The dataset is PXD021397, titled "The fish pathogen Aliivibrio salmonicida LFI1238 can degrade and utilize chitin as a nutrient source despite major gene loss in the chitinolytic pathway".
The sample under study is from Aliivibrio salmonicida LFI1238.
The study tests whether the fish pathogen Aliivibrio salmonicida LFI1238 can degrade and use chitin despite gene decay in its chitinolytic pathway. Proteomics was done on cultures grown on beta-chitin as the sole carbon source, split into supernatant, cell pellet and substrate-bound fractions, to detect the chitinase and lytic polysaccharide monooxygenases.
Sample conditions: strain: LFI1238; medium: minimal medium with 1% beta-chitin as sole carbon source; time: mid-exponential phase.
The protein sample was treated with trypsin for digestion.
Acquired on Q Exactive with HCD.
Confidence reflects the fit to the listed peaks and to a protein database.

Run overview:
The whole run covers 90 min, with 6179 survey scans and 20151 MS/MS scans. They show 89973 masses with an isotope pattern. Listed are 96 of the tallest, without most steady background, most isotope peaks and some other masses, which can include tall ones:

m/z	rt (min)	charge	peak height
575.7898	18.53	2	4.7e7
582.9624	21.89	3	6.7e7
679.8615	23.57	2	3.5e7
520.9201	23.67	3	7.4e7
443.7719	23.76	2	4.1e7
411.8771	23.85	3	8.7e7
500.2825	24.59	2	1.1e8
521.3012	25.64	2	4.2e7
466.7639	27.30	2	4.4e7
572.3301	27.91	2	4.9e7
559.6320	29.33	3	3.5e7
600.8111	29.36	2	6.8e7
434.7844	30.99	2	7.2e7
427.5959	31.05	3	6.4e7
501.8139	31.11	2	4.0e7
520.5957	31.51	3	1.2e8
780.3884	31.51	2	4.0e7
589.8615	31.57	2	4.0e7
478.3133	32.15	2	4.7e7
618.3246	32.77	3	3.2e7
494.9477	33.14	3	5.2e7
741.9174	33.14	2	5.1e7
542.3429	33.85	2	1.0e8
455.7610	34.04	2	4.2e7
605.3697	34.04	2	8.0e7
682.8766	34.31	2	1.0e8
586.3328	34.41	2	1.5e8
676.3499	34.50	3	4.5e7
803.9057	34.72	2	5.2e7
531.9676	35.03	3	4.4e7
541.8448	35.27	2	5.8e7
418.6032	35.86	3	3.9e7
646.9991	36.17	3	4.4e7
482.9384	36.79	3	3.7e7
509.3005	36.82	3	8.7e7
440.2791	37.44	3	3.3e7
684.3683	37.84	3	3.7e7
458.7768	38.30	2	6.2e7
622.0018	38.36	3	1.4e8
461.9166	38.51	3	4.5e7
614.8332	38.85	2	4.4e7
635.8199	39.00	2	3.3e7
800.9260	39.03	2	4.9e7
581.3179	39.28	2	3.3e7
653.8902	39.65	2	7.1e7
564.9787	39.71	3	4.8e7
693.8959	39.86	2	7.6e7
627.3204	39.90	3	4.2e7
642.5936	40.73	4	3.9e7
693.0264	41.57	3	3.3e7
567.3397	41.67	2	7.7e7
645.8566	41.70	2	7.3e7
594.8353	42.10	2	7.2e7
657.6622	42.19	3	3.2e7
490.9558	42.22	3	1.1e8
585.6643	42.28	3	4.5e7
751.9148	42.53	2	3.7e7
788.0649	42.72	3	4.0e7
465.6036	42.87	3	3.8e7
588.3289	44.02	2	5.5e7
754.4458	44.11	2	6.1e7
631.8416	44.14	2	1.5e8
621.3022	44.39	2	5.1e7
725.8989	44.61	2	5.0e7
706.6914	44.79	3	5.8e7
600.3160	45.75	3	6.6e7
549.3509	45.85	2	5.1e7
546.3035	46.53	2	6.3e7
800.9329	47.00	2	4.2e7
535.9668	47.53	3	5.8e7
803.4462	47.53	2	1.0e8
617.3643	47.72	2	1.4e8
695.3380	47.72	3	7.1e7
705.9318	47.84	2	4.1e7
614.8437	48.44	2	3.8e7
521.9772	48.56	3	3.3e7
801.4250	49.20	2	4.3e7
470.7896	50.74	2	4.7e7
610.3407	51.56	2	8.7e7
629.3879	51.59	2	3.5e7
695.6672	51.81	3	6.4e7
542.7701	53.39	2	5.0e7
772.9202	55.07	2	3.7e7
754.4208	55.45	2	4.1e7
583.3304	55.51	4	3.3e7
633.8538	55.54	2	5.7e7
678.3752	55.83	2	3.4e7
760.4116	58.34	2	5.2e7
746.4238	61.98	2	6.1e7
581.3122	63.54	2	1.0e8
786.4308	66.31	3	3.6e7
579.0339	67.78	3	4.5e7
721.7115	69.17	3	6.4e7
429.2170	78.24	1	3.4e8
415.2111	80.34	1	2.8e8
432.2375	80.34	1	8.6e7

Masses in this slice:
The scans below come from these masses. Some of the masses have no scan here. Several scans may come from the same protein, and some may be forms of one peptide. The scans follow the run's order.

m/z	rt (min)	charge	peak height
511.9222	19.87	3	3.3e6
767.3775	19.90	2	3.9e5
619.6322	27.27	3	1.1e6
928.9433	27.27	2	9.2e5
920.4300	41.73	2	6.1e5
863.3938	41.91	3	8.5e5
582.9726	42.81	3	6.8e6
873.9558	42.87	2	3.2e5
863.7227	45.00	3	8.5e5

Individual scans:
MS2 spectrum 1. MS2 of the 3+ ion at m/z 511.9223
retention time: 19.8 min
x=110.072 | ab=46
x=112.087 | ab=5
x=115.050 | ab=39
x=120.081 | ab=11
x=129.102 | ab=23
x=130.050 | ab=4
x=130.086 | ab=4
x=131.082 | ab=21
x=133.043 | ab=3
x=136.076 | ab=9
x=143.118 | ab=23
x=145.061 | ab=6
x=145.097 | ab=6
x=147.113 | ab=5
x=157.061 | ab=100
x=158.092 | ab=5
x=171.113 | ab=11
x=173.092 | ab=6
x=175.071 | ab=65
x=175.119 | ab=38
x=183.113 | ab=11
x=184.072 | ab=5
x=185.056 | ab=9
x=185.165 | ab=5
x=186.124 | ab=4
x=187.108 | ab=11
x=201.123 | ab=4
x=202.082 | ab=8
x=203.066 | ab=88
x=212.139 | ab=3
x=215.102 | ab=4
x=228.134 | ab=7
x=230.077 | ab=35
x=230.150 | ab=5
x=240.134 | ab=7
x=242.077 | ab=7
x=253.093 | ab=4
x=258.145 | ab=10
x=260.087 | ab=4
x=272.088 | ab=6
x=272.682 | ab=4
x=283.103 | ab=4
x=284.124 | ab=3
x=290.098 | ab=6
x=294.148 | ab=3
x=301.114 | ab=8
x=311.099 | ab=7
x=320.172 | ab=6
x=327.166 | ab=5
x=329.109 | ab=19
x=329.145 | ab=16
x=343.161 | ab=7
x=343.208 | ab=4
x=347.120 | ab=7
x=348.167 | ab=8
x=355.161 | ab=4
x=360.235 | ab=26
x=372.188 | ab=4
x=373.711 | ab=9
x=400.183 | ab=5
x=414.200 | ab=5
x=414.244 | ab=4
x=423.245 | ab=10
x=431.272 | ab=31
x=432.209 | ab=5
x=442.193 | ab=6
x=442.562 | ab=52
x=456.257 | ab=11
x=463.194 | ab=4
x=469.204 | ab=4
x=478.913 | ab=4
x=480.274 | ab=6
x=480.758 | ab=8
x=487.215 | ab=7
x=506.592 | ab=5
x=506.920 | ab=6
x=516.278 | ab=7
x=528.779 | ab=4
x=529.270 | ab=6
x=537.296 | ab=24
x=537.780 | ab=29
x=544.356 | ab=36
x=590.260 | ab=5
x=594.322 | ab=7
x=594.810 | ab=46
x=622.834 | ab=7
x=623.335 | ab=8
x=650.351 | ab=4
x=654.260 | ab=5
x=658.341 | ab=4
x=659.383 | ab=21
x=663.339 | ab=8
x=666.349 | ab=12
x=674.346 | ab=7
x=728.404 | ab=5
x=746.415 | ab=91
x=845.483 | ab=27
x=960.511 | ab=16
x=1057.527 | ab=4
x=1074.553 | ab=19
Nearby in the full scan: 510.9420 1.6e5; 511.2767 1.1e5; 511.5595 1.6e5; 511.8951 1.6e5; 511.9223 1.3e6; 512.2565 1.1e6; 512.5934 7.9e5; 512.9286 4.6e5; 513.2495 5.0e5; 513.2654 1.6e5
Annotation: 112.09 = R-NH3 immonium, 143.12 = internal GI-CO, 145.06 = internal SG, 158.09 = y1-NH3, 171.11 = internal GI, 175.07 = a2, 175.12 = y1, 185.06 = b2-H2O, 186.12 = internal GK, 187.11 = internal VS, 202.08 = internal ND-CO, 203.07 = b2, 215.10 = internal DV, 228.13 = internal IN, 230.08 = internal ND, 240.13 = internal SGI-H2O, 242.08 = internal DSG-H2O, 258.15 = internal SGI, 260.09 = internal DSG, 272.09 = b3-H2O, 272.68 = y5++, 290.10 = b3, 329.11 = b4-H2O, 329.15 = internal NDV, 343.16 = internal IND, 343.21 = y3-NH3, 347.12 = b4, 360.24 = y3, 372.19 = internal SGIN, 373.71 = y7++, 400.18 = internal GIND, 414.24 = y4-NH3, 423.25 = y8++, 431.27 = y4, 442.19 = b5-H2O, 480.76 = y9++, 528.78 = y10-H2O++, 529.27 = y10-NH3++, 537.78 = y10++, 544.36 = y5, 594.32 = y11++, 622.83 = y12++, 623.34 = y12++ M+1, 659.38 = y6, 666.35 = y13++, 728.40 = y7-H2O, 746.42 = y7, 845.48 = y8, 960.51 = y9, 1057.53 = y10-NH3, 1074.55 = y10
Best hit: SDSGINDVSDLAGKR (confident)

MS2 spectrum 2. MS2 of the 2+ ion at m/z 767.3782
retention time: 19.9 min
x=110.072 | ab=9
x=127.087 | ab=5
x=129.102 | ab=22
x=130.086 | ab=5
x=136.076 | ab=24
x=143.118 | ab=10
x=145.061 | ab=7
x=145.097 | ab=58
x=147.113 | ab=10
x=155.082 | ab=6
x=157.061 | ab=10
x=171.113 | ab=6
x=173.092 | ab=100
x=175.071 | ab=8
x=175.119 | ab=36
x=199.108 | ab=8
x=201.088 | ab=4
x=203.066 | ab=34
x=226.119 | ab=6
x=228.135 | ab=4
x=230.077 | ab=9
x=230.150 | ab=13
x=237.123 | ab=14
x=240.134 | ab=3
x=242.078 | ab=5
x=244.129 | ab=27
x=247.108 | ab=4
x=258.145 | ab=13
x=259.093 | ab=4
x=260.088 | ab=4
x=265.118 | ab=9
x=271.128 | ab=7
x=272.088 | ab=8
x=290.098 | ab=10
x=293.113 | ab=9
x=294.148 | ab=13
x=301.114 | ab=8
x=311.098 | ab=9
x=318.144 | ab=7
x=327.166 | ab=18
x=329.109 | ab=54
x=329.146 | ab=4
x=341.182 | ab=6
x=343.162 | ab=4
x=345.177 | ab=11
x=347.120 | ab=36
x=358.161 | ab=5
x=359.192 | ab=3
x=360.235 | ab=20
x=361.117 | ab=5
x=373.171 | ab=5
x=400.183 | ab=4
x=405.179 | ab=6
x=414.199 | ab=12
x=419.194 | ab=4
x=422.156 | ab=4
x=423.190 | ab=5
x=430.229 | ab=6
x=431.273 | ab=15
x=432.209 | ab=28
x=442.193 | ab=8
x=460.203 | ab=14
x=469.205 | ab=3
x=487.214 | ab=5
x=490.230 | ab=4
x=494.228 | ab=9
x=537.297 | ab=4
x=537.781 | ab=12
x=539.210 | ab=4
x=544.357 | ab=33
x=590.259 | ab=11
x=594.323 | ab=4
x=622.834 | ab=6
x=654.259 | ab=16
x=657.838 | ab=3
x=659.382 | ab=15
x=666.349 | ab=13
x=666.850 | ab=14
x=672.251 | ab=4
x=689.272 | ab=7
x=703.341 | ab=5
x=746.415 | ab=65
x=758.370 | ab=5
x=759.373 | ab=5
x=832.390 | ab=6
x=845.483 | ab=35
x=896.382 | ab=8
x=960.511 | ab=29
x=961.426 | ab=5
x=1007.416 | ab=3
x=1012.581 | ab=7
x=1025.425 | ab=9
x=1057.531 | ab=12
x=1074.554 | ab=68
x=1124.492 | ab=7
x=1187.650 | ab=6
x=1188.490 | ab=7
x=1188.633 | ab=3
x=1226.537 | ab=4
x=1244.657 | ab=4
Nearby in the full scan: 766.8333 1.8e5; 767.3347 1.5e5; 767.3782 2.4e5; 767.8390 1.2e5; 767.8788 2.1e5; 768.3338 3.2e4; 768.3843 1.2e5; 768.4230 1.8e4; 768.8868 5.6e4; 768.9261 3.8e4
Same neutral mass as scan 1, in a different charge state and at about the same time. The peaks in common include scan 1's y7, y8, y9, y10, y10++, y11++, y12++ and y13++.
Annotation: 143.12 = internal GI-CO, 145.06 = internal SG, 171.11 = internal GI, 175.07 = a2, 175.12 = y1, 203.07 = b2, 228.14 = internal IN, 230.08 = internal ND, 240.13 = internal SGI-H2O, 242.08 = internal DSG-H2O, 258.15 = internal SGI, 260.09 = internal DSG, 272.09 = b3-H2O, 290.10 = b3, 329.11 = b4-H2O, 329.15 = internal NDV, 343.16 = internal IND, 347.12 = b4, 360.24 = y3, 373.17 = internal DSGI, 400.18 = internal GIND, 431.27 = y4, 432.21 = a5, 442.19 = b5-H2O, 460.20 = b5, 537.78 = y10++, 544.36 = y5, 594.32 = y11++, 622.83 = y12++, 657.84 = y13-NH3++, 659.38 = y6, 666.35 = y13++, 666.85 = y13++ M+1, 672.25 = b7-NH3, 689.27 = b7, 746.42 = y7, 758.37 = p-H2O++, 845.48 = y8, 960.51 = y9, 1057.53 = y10-NH3, 1074.55 = y10, 1244.66 = y12
Best hit: SDSGINDVSDLAGKR (confident)
Another precursor seems to contribute: TAATYEEIC(cam)AEM(ox)K [z=2] - 147.11 = y1, 173.09 = b2, 244.13 = b3, 294.15 = y2, 345.18 = b4, 423.19 = y3, 494.23 = y4, 654.26 = y5, 896.38 = y7, 1025.43 = y8, 1188.49 = y9

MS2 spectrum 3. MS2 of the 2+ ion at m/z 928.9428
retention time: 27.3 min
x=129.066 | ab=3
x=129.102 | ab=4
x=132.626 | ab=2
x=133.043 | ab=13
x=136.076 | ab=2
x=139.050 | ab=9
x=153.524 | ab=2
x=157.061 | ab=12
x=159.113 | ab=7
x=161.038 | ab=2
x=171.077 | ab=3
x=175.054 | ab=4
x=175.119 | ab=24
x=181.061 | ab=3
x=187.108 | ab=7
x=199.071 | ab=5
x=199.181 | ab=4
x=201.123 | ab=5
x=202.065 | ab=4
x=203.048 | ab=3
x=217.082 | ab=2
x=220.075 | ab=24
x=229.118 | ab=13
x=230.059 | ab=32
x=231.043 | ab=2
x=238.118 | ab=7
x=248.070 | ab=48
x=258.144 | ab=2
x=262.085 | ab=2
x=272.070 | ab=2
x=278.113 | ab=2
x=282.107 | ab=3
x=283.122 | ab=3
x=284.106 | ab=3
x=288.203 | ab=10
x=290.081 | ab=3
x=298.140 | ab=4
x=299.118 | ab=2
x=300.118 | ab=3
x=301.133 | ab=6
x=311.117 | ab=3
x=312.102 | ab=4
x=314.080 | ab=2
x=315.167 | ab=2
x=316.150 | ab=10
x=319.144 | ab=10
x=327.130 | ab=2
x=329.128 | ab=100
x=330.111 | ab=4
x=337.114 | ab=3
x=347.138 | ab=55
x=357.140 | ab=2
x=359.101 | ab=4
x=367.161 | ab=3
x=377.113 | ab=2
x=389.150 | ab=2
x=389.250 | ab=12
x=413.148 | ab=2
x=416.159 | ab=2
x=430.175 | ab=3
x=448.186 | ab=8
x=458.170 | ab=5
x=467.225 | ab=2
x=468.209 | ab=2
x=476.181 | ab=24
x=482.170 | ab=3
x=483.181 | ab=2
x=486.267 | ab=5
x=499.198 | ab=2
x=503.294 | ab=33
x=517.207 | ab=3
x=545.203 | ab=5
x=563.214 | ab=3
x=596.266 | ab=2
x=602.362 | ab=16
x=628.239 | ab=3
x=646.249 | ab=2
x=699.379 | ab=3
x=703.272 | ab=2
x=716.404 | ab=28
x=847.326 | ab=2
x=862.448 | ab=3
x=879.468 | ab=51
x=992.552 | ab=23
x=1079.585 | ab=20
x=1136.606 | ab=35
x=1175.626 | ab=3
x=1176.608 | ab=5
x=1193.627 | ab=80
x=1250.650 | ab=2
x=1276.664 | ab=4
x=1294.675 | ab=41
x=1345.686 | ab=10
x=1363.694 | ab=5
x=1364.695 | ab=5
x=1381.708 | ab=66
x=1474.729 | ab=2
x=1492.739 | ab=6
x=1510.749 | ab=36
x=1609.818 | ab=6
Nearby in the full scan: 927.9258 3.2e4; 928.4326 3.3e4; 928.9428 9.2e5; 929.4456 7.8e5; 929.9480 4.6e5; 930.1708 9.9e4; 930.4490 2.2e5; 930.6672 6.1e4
Annotation: 133.04 = a1, 136.08 = Y immonium, 159.11 = internal SV-CO, 175.12 = y1, 187.11 = internal SV, 199.07 = internal ES-H2O, 201.12 = internal SI, 217.08 = internal ES, 220.08 = a2, 229.12 = internal VE, 230.06 = b2-H2O, 248.07 = b2, 258.14 = internal GSI, 278.11 = internal YN, 288.20 = y2, 298.14 = internal SVE-H2O, 315.17 = internal VNT, 316.15 = internal SVE, 319.14 = a3, 329.13 = b3-H2O, 347.14 = b3, 389.25 = y3, 448.19 = a4, 458.17 = b4-H2O, 476.18 = b4, 486.27 = y4-NH3, 503.29 = y4, 545.20 = b5-H2O, 563.21 = b5, 602.36 = y5, 646.25 = b6-H2O, 699.38 = y6-NH3, 703.27 = b7-H2O, 716.40 = y6, 847.33 = b9-H2O, 862.45 = y7-NH3, 879.47 = y7, 992.55 = y8, 1079.59 = y9, 1136.61 = y10, 1175.63 = y11-H2O, 1176.61 = y11-NH3, 1193.63 = y11, 1276.66 = y12-H2O, 1294.68 = y12, 1363.69 = y13-H2O, 1364.70 = y13-H2O M+1, 1381.71 = y13, 1492.74 = y14-H2O, 1510.75 = y14, 1609.82 = y15
Best hit: C(cam)SVESTGGSIYNVNTIR (confident)

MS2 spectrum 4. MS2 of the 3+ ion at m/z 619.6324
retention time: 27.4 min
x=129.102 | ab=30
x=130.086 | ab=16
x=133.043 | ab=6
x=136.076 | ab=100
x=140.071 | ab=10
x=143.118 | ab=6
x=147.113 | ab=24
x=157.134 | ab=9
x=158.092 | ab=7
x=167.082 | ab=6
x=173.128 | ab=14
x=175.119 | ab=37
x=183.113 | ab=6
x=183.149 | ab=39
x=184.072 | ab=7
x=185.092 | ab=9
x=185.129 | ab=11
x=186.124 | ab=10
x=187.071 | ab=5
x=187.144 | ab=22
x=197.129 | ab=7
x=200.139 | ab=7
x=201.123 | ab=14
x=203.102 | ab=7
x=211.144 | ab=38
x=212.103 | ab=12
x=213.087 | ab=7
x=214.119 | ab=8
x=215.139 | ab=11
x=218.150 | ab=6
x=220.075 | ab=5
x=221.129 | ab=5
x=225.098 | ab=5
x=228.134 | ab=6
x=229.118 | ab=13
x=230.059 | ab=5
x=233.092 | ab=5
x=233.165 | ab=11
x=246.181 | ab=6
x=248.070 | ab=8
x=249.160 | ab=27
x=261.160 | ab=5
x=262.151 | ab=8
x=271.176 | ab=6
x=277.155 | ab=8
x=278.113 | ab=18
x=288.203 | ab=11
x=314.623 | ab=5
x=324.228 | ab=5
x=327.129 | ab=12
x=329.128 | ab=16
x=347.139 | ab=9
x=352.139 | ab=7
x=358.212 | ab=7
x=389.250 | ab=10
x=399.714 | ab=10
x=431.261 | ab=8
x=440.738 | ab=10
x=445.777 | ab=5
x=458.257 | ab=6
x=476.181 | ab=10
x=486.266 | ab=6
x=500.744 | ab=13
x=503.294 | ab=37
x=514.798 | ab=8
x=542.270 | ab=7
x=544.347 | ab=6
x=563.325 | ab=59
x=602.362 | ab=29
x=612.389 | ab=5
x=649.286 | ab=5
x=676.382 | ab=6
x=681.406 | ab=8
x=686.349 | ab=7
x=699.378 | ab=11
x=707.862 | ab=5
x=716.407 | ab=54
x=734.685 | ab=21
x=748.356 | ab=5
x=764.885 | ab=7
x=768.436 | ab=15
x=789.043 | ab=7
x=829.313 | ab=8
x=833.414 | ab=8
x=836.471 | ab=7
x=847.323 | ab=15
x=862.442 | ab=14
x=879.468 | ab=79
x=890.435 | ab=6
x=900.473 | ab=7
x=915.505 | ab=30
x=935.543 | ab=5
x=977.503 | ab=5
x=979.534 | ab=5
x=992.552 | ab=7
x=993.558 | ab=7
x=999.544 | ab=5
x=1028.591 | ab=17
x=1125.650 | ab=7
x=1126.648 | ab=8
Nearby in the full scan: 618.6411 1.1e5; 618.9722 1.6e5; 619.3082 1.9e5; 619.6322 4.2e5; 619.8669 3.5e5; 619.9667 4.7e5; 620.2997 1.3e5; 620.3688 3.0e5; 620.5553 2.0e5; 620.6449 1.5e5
The same neutral mass as scan 3, at another charge and at about the same time. The peaks in common include that scan's y1, y2, y3, y4, y5, y6, y7 and y8.
Annotation: 133.04 = a1, 136.08 = Y immonium, 158.09 = y1-NH3, 175.12 = y1, 186.12 = y3-H2O++, 220.08 = a2, 230.06 = b2-H2O, 248.07 = b2, 271.18 = y2-NH3, 288.20 = y2, 329.13 = b3-H2O, 347.14 = b3, 389.25 = y3, 476.18 = b4, 486.27 = y4-NH3, 503.29 = y4, 602.36 = y5, 699.38 = y6-NH3, 716.41 = y6, 847.32 = b9-H2O, 862.44 = y7-NH3, 879.47 = y7, 992.55 = y8
Best hit: C(cam)SVESTGGSIYNVNTIR (confident)
Another precursor seems to contribute: IPLFSHINAVK [z=2] - 147.11 = y1, 211.14 = b2, 246.18 = y2, 324.23 = b3, 431.26 = y4, 544.35 = y5, 681.41 = y6, 768.44 = y7, 915.51 = y8, 993.56 = b9, 1028.59 = y9

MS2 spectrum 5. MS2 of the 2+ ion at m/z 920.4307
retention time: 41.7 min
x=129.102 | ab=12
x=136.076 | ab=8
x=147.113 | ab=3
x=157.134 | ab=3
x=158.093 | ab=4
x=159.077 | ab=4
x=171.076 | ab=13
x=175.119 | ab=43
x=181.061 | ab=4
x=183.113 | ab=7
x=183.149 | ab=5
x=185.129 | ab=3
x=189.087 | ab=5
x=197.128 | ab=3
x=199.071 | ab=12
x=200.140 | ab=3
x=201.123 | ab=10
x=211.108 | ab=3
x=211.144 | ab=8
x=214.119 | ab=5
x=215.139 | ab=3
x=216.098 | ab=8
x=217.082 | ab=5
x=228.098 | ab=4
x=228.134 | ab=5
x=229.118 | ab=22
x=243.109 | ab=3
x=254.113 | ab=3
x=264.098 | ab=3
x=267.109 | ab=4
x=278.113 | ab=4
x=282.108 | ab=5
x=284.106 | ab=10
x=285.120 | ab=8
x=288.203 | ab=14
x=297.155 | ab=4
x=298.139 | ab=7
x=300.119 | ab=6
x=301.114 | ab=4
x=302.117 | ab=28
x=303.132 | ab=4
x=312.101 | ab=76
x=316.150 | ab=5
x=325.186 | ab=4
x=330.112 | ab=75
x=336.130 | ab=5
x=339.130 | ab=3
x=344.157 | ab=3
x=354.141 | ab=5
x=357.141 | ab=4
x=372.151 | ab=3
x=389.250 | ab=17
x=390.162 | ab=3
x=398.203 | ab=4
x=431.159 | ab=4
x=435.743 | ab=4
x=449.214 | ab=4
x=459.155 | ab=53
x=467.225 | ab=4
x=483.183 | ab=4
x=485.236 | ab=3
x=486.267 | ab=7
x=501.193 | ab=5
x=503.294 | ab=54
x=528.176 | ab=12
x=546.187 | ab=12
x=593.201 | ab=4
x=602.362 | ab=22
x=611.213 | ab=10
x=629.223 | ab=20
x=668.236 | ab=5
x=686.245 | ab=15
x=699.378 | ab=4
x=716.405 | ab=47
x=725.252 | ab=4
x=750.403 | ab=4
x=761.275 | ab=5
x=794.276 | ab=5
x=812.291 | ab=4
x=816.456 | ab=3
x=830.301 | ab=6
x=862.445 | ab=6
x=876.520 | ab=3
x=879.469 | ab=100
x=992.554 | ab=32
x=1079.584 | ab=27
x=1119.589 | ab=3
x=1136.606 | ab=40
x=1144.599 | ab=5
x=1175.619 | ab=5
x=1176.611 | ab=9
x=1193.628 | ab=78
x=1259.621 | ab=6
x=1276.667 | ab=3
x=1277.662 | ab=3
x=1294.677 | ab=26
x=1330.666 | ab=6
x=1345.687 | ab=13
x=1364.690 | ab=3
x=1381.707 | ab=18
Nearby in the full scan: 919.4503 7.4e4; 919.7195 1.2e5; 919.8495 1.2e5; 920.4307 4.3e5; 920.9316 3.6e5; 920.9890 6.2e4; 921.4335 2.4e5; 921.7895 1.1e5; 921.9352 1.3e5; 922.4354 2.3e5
Against scan 3, the neutral mass is about 17.02 Da lighter. Recurring here: scan 3's y6, y7, y8, y9, y10, y11, y12 and y13. Shifted by that mass: that scan's b3 to 330.11, b4 to 459.16, b5 to 546.19.
Annotation: 136.08 = Y immonium, 158.09 = y1-NH3, 159.08 = internal TG, 171.08 = internal ST-H2O, 175.12 = y1, 183.11 = internal SI-H2O, 189.09 = internal ST, 197.13 = internal TI-H2O, 199.07 = internal ES-H2O, 201.12 = internal SI, 211.11 = internal VE-H2O, 214.12 = internal NV, 215.14 = internal TI, 216.10 = internal NT, 217.08 = internal ES, 229.12 = internal VE, 278.11 = internal YN, 288.20 = y2, 298.14 = internal SVE-H2O, 302.12 = a3, 303.13 = internal STGG, 312.10 = b3-H2O, 316.15 = internal SVE, 330.11 = b3, 389.25 = y3, 431.16 = a4, 459.16 = b4, 486.27 = y4-NH3, 503.29 = y4, 528.18 = b5-H2O, 546.19 = b5, 602.36 = y5, 629.22 = b6-H2O, 686.25 = b7-H2O, 699.38 = y6-NH3, 716.41 = y6, 761.28 = b8, 830.30 = b9-H2O, 862.45 = y7-NH3, 879.47 = y7, 992.55 = y8, 1079.58 = y9, 1119.59 = y10-NH3, 1136.61 = y10, 1175.62 = y11-H2O, 1176.61 = y11-NH3, 1193.63 = y11, 1276.67 = y12-H2O, 1277.66 = y12-H2O M+1, 1294.68 = y12, 1364.69 = y13-NH3, 1381.71 = y13
Best hit: C(pyrocam)SVESTGGSIYNVNTIR (likely)

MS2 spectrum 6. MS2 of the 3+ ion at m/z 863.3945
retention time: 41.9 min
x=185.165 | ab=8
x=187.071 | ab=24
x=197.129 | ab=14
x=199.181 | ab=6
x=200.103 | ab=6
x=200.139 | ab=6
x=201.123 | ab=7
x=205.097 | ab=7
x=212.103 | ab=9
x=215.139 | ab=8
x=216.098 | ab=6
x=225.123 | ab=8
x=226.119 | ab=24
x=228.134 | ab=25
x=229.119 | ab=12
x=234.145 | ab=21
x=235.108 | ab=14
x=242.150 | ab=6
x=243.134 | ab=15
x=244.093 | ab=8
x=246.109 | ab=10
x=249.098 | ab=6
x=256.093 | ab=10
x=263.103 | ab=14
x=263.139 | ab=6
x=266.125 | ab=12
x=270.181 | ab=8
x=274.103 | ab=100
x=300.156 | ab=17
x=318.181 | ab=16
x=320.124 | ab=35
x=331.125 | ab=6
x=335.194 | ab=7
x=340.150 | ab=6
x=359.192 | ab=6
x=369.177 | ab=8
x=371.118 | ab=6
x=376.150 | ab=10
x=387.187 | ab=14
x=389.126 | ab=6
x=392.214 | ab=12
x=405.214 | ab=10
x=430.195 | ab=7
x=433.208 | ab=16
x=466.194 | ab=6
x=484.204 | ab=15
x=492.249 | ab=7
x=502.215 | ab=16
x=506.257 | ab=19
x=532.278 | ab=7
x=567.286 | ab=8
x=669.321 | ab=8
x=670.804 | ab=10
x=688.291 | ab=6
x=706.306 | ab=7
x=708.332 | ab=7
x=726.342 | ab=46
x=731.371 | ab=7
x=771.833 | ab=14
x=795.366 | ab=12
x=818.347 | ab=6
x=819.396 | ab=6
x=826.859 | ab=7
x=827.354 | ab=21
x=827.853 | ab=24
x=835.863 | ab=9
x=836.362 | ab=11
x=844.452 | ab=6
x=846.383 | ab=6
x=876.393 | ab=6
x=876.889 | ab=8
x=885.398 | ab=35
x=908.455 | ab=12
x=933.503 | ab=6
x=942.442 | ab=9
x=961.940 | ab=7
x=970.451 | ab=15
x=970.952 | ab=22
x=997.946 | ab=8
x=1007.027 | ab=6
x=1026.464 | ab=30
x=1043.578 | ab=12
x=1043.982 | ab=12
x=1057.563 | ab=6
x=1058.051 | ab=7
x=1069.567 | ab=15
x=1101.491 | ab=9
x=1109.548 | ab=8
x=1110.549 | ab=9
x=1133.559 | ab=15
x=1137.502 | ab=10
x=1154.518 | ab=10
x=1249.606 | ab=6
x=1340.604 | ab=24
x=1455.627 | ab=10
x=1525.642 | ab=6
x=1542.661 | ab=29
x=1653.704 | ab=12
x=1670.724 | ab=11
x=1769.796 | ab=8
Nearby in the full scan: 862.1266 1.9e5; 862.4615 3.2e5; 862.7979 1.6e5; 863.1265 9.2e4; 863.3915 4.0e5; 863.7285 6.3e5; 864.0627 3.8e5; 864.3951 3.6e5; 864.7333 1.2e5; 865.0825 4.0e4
Annotation: 187.07 = internal GE, 200.14 = internal VQ-CO, 201.12 = internal LD-CO, 205.10 = internal FG, 215.14 = internal EL-CO, 216.10 = internal QS, 225.12 = internal EL-H2O, 228.13 = internal VQ, 229.12 = internal LD, 234.15 = y2, 235.11 = internal DF-CO, 243.13 = internal EL, 246.11 = a3, 256.09 = b3-H2O, 263.10 = internal DF, 270.18 = internal GIV, 274.10 = b3, 300.16 = internal GEL, 318.18 = internal FGI, 320.12 = internal DFG, 331.13 = internal QSD, 335.19 = y3, 359.19 = a4, 369.18 = b4-H2O, 387.19 = b4, 392.21 = y4, 430.20 = internal VQSD, 433.21 = internal LDFG, 484.20 = b5-H2O, 502.22 = b5, 506.26 = y5, 669.32 = y6, 670.80 = y11++, 688.29 = b7-H2O, 706.31 = b7, 708.33 = y7-H2O, 726.34 = y7, 771.83 = y13++, 819.40 = b8, 826.86 = y14-H2O++, 827.35 = y14-NH3++, 827.85 = y14-NH3++ M+1, 835.86 = y14++, 836.36 = y14++ M+1, 876.39 = y15-H2O++, 876.89 = y15-NH3++, 885.40 = y15++, 961.94 = y17-NH3++, 970.45 = y17++, 970.95 = y17++ M+1, 1026.46 = y9, 1043.98 = y18++, 1101.49 = y19++, 1137.50 = y10-NH3, 1154.52 = y10, 1340.60 = y11, 1455.63 = y12, 1525.64 = y13-NH3, 1542.66 = y13, 1653.70 = y14-NH3, 1670.72 = y14, 1769.80 = y15
Best hit: SGELDFGIVQSDWQYHGYNGTSK (confident)

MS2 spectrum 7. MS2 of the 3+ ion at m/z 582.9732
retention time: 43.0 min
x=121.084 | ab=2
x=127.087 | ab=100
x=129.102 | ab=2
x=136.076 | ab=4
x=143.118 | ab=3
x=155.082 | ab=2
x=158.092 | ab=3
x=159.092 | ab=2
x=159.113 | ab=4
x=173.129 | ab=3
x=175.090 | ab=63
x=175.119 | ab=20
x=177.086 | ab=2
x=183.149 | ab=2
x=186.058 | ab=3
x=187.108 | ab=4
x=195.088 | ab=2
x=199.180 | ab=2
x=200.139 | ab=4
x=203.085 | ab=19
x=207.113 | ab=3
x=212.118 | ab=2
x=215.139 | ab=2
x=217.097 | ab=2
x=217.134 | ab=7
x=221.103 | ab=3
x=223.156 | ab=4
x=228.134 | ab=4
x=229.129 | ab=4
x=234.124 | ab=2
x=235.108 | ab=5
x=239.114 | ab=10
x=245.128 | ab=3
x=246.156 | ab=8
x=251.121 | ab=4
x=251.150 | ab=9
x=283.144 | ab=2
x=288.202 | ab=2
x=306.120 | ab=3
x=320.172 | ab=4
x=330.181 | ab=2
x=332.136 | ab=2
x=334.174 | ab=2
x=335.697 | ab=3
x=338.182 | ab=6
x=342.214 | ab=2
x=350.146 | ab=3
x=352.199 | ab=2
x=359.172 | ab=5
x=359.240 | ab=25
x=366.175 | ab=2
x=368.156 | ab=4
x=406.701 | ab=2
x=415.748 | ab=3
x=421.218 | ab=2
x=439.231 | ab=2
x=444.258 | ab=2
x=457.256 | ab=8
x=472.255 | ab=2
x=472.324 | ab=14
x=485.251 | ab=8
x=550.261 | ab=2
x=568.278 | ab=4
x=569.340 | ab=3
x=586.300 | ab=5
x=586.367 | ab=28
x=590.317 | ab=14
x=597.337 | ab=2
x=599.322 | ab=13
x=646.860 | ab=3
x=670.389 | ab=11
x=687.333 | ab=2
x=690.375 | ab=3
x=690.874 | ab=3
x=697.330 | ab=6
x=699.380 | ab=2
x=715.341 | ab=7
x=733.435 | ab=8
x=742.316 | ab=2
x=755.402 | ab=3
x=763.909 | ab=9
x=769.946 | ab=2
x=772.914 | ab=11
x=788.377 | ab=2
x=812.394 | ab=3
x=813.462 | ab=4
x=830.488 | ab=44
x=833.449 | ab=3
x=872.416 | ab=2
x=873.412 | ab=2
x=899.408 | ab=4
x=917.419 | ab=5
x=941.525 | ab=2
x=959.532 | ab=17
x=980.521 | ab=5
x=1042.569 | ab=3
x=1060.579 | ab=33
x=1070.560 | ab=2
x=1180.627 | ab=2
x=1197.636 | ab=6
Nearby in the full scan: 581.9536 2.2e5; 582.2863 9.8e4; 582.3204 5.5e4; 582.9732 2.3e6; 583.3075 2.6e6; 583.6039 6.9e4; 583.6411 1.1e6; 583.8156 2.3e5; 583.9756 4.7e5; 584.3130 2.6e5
Annotation: 158.09 = y1-NH3, 175.09 = a2, 175.12 = y1, 200.14 = internal NI-CO, 203.09 = b2, 207.11 = internal FS-CO, 217.10 = internal FS-H2O, 217.13 = internal PF-CO, 221.10 = internal HT-H2O, 223.16 = internal LH-CO, 228.13 = internal NI, 229.13 = y2-NH3, 235.11 = internal FS, 239.11 = internal HT, 245.13 = internal PF, 246.16 = y2, 251.15 = internal LH, 320.17 = internal SLH-H2O, 338.18 = internal SLH, 342.21 = y3-NH3, 350.15 = internal HTE-H2O, 352.20 = internal LHT, 359.17 = internal PFN, 359.24 = y3, 368.16 = internal HTE, 415.75 = y7++, 439.23 = internal SLHT, 472.26 = internal PFNI, 472.32 = y4, 485.25 = internal FSLH, 569.34 = y5-NH3, 586.37 = y5, 590.32 = y10-H2O++, 599.32 = y10++, 646.86 = y11-H2O++, 687.33 = b6, 690.38 = y12-H2O++, 690.87 = y12-H2O++ M+1, 699.38 = y12++, 733.44 = y6, 763.91 = y13-H2O++, 772.91 = y13++, 788.38 = b7, 813.46 = y7-NH3, 830.49 = y7, 899.41 = b8-H2O, 917.42 = b8, 941.53 = y8-H2O, 959.53 = y8, 1042.57 = y9-H2O, 1060.58 = y9, 1197.64 = y10
Best hit: AMFSLHTEPFNIIAR (confident)

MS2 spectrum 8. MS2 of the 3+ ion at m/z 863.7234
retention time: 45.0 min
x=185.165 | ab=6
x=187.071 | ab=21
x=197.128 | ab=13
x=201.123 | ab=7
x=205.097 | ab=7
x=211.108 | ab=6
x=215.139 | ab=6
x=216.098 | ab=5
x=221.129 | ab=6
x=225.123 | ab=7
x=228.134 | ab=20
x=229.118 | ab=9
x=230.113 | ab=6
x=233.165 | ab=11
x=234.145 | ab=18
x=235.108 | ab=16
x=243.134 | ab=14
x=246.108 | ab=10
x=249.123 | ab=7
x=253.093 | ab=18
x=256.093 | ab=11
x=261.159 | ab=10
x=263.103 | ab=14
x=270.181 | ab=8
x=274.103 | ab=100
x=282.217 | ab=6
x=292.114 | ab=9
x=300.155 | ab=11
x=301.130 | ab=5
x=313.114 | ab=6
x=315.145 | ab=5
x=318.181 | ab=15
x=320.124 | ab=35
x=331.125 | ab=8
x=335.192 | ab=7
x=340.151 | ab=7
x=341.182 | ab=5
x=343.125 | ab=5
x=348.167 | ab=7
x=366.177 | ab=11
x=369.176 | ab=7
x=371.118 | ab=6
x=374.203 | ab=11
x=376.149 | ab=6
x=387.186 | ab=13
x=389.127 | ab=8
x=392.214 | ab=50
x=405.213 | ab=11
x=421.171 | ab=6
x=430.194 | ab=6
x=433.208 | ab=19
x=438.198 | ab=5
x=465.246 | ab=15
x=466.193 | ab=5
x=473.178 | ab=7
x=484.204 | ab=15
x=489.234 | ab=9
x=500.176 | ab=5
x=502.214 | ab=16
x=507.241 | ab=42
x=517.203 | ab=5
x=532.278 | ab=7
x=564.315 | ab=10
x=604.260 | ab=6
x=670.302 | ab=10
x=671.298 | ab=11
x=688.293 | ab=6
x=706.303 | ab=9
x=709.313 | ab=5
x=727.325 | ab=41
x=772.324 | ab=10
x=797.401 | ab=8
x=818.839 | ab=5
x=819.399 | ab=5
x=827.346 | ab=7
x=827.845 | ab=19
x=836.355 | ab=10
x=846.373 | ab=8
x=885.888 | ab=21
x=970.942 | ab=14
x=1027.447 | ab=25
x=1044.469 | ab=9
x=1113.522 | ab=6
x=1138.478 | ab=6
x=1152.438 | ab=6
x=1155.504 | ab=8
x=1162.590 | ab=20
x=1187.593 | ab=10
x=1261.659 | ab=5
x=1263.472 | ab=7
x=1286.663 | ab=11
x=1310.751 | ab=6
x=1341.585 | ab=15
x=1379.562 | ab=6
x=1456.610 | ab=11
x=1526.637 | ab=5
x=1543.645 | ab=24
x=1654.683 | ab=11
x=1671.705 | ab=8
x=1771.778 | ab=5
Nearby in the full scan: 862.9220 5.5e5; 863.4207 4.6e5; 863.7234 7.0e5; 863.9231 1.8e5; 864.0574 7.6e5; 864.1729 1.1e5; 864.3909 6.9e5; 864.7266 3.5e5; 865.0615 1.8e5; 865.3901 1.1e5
Against scan 6, the neutral mass is about 0.99 Da heavier. Recurring here: that scan's b3, b4, b5, b7, y2, y3 and y4. Shifted by that mass: scan 6's y5 to 507.24, y6 to 670.30, y7 to 727.33, y9 to 1027.45, y10 to 1155.50.
Annotation: 187.07 = internal GE, 201.12 = internal LD-CO, 205.10 = internal FG, 215.14 = internal EL-CO, 216.10 = internal QS, 225.12 = internal EL-H2O, 228.13 = internal VQ, 229.12 = internal LD, 234.15 = y2, 235.11 = internal DF-CO, 243.13 = internal EL, 246.11 = a3, 256.09 = b3-H2O, 263.10 = internal DF, 270.18 = internal GIV, 274.10 = b3, 300.16 = internal GEL, 301.13 = internal YH, 313.11 = internal QSD-H2O, 315.15 = internal WQ, 318.18 = internal FGI, 320.12 = internal DFG, 331.13 = internal QSD, 335.19 = y3, 369.18 = b4-H2O, 374.20 = y4-H2O, 387.19 = b4, 392.21 = y4, 430.19 = internal VQSD, 433.21 = internal LDFG, 473.18 = internal HGYN(deam), 484.20 = b5-H2O, 489.23 = y5-H2O, 502.21 = b5, 507.24 = y5, 517.20 = internal QSDW, 670.30 = y6, 671.30 = y11++, 688.29 = b7-H2O, 706.30 = b7, 709.31 = y7-H2O, 727.33 = y7, 772.32 = y13++, 827.35 = y14-H2O++, 827.85 = y14-NH3++, 836.36 = y14++, 846.37 = y8-H2O, 885.89 = y15++, 970.94 = y17++, 1027.45 = y9, 1044.47 = y18++, 1138.48 = y10-NH3, 1155.50 = y10, 1341.59 = y11, 1456.61 = y12, 1543.65 = y13, 1654.68 = y14-NH3, 1671.71 = y14
Best hit: SGELDFGIVQSDWQYHGYN(deam)GTSK (confident)

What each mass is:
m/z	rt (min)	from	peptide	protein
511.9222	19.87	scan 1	SDSGINDVSDLAGKR	Exported protein (B6EL36)
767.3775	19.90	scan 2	SDSGINDVSDLAGKR	Exported protein (B6EL36)
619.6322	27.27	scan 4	C(cam)SVESTGGSIYNVNTIR	Exported protein (B6EL36)
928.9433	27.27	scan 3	C(cam)SVESTGGSIYNVNTIR	Exported protein (B6EL36)
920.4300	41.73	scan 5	C(pyrocam)SVESTGGSIYNVNTIR (uncertain)	Exported protein (B6EL36), if the peptide is right
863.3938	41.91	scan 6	SGELDFGIVQSDWQYHGYNGTSK	Exported protein (B6EL36)
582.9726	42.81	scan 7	AMFSLHTEPFNIIAR	Exported protein (B6EL36)
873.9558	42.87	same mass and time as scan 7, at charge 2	AMFSLHTEPFNIIAR	Exported protein (B6EL36)
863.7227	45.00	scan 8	SGELDFGIVQSDWQYHGYN(deam)GTSK	Exported protein (B6EL36)

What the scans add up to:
- Scans 1, 2, 3, 4, 6, 7 and 8: 4 peptides of Exported protein (VSAL_I0356, B6EL36). These scans cover residues 63-102 and 114-143 of its 324 residues. Scan 5 may belong here too.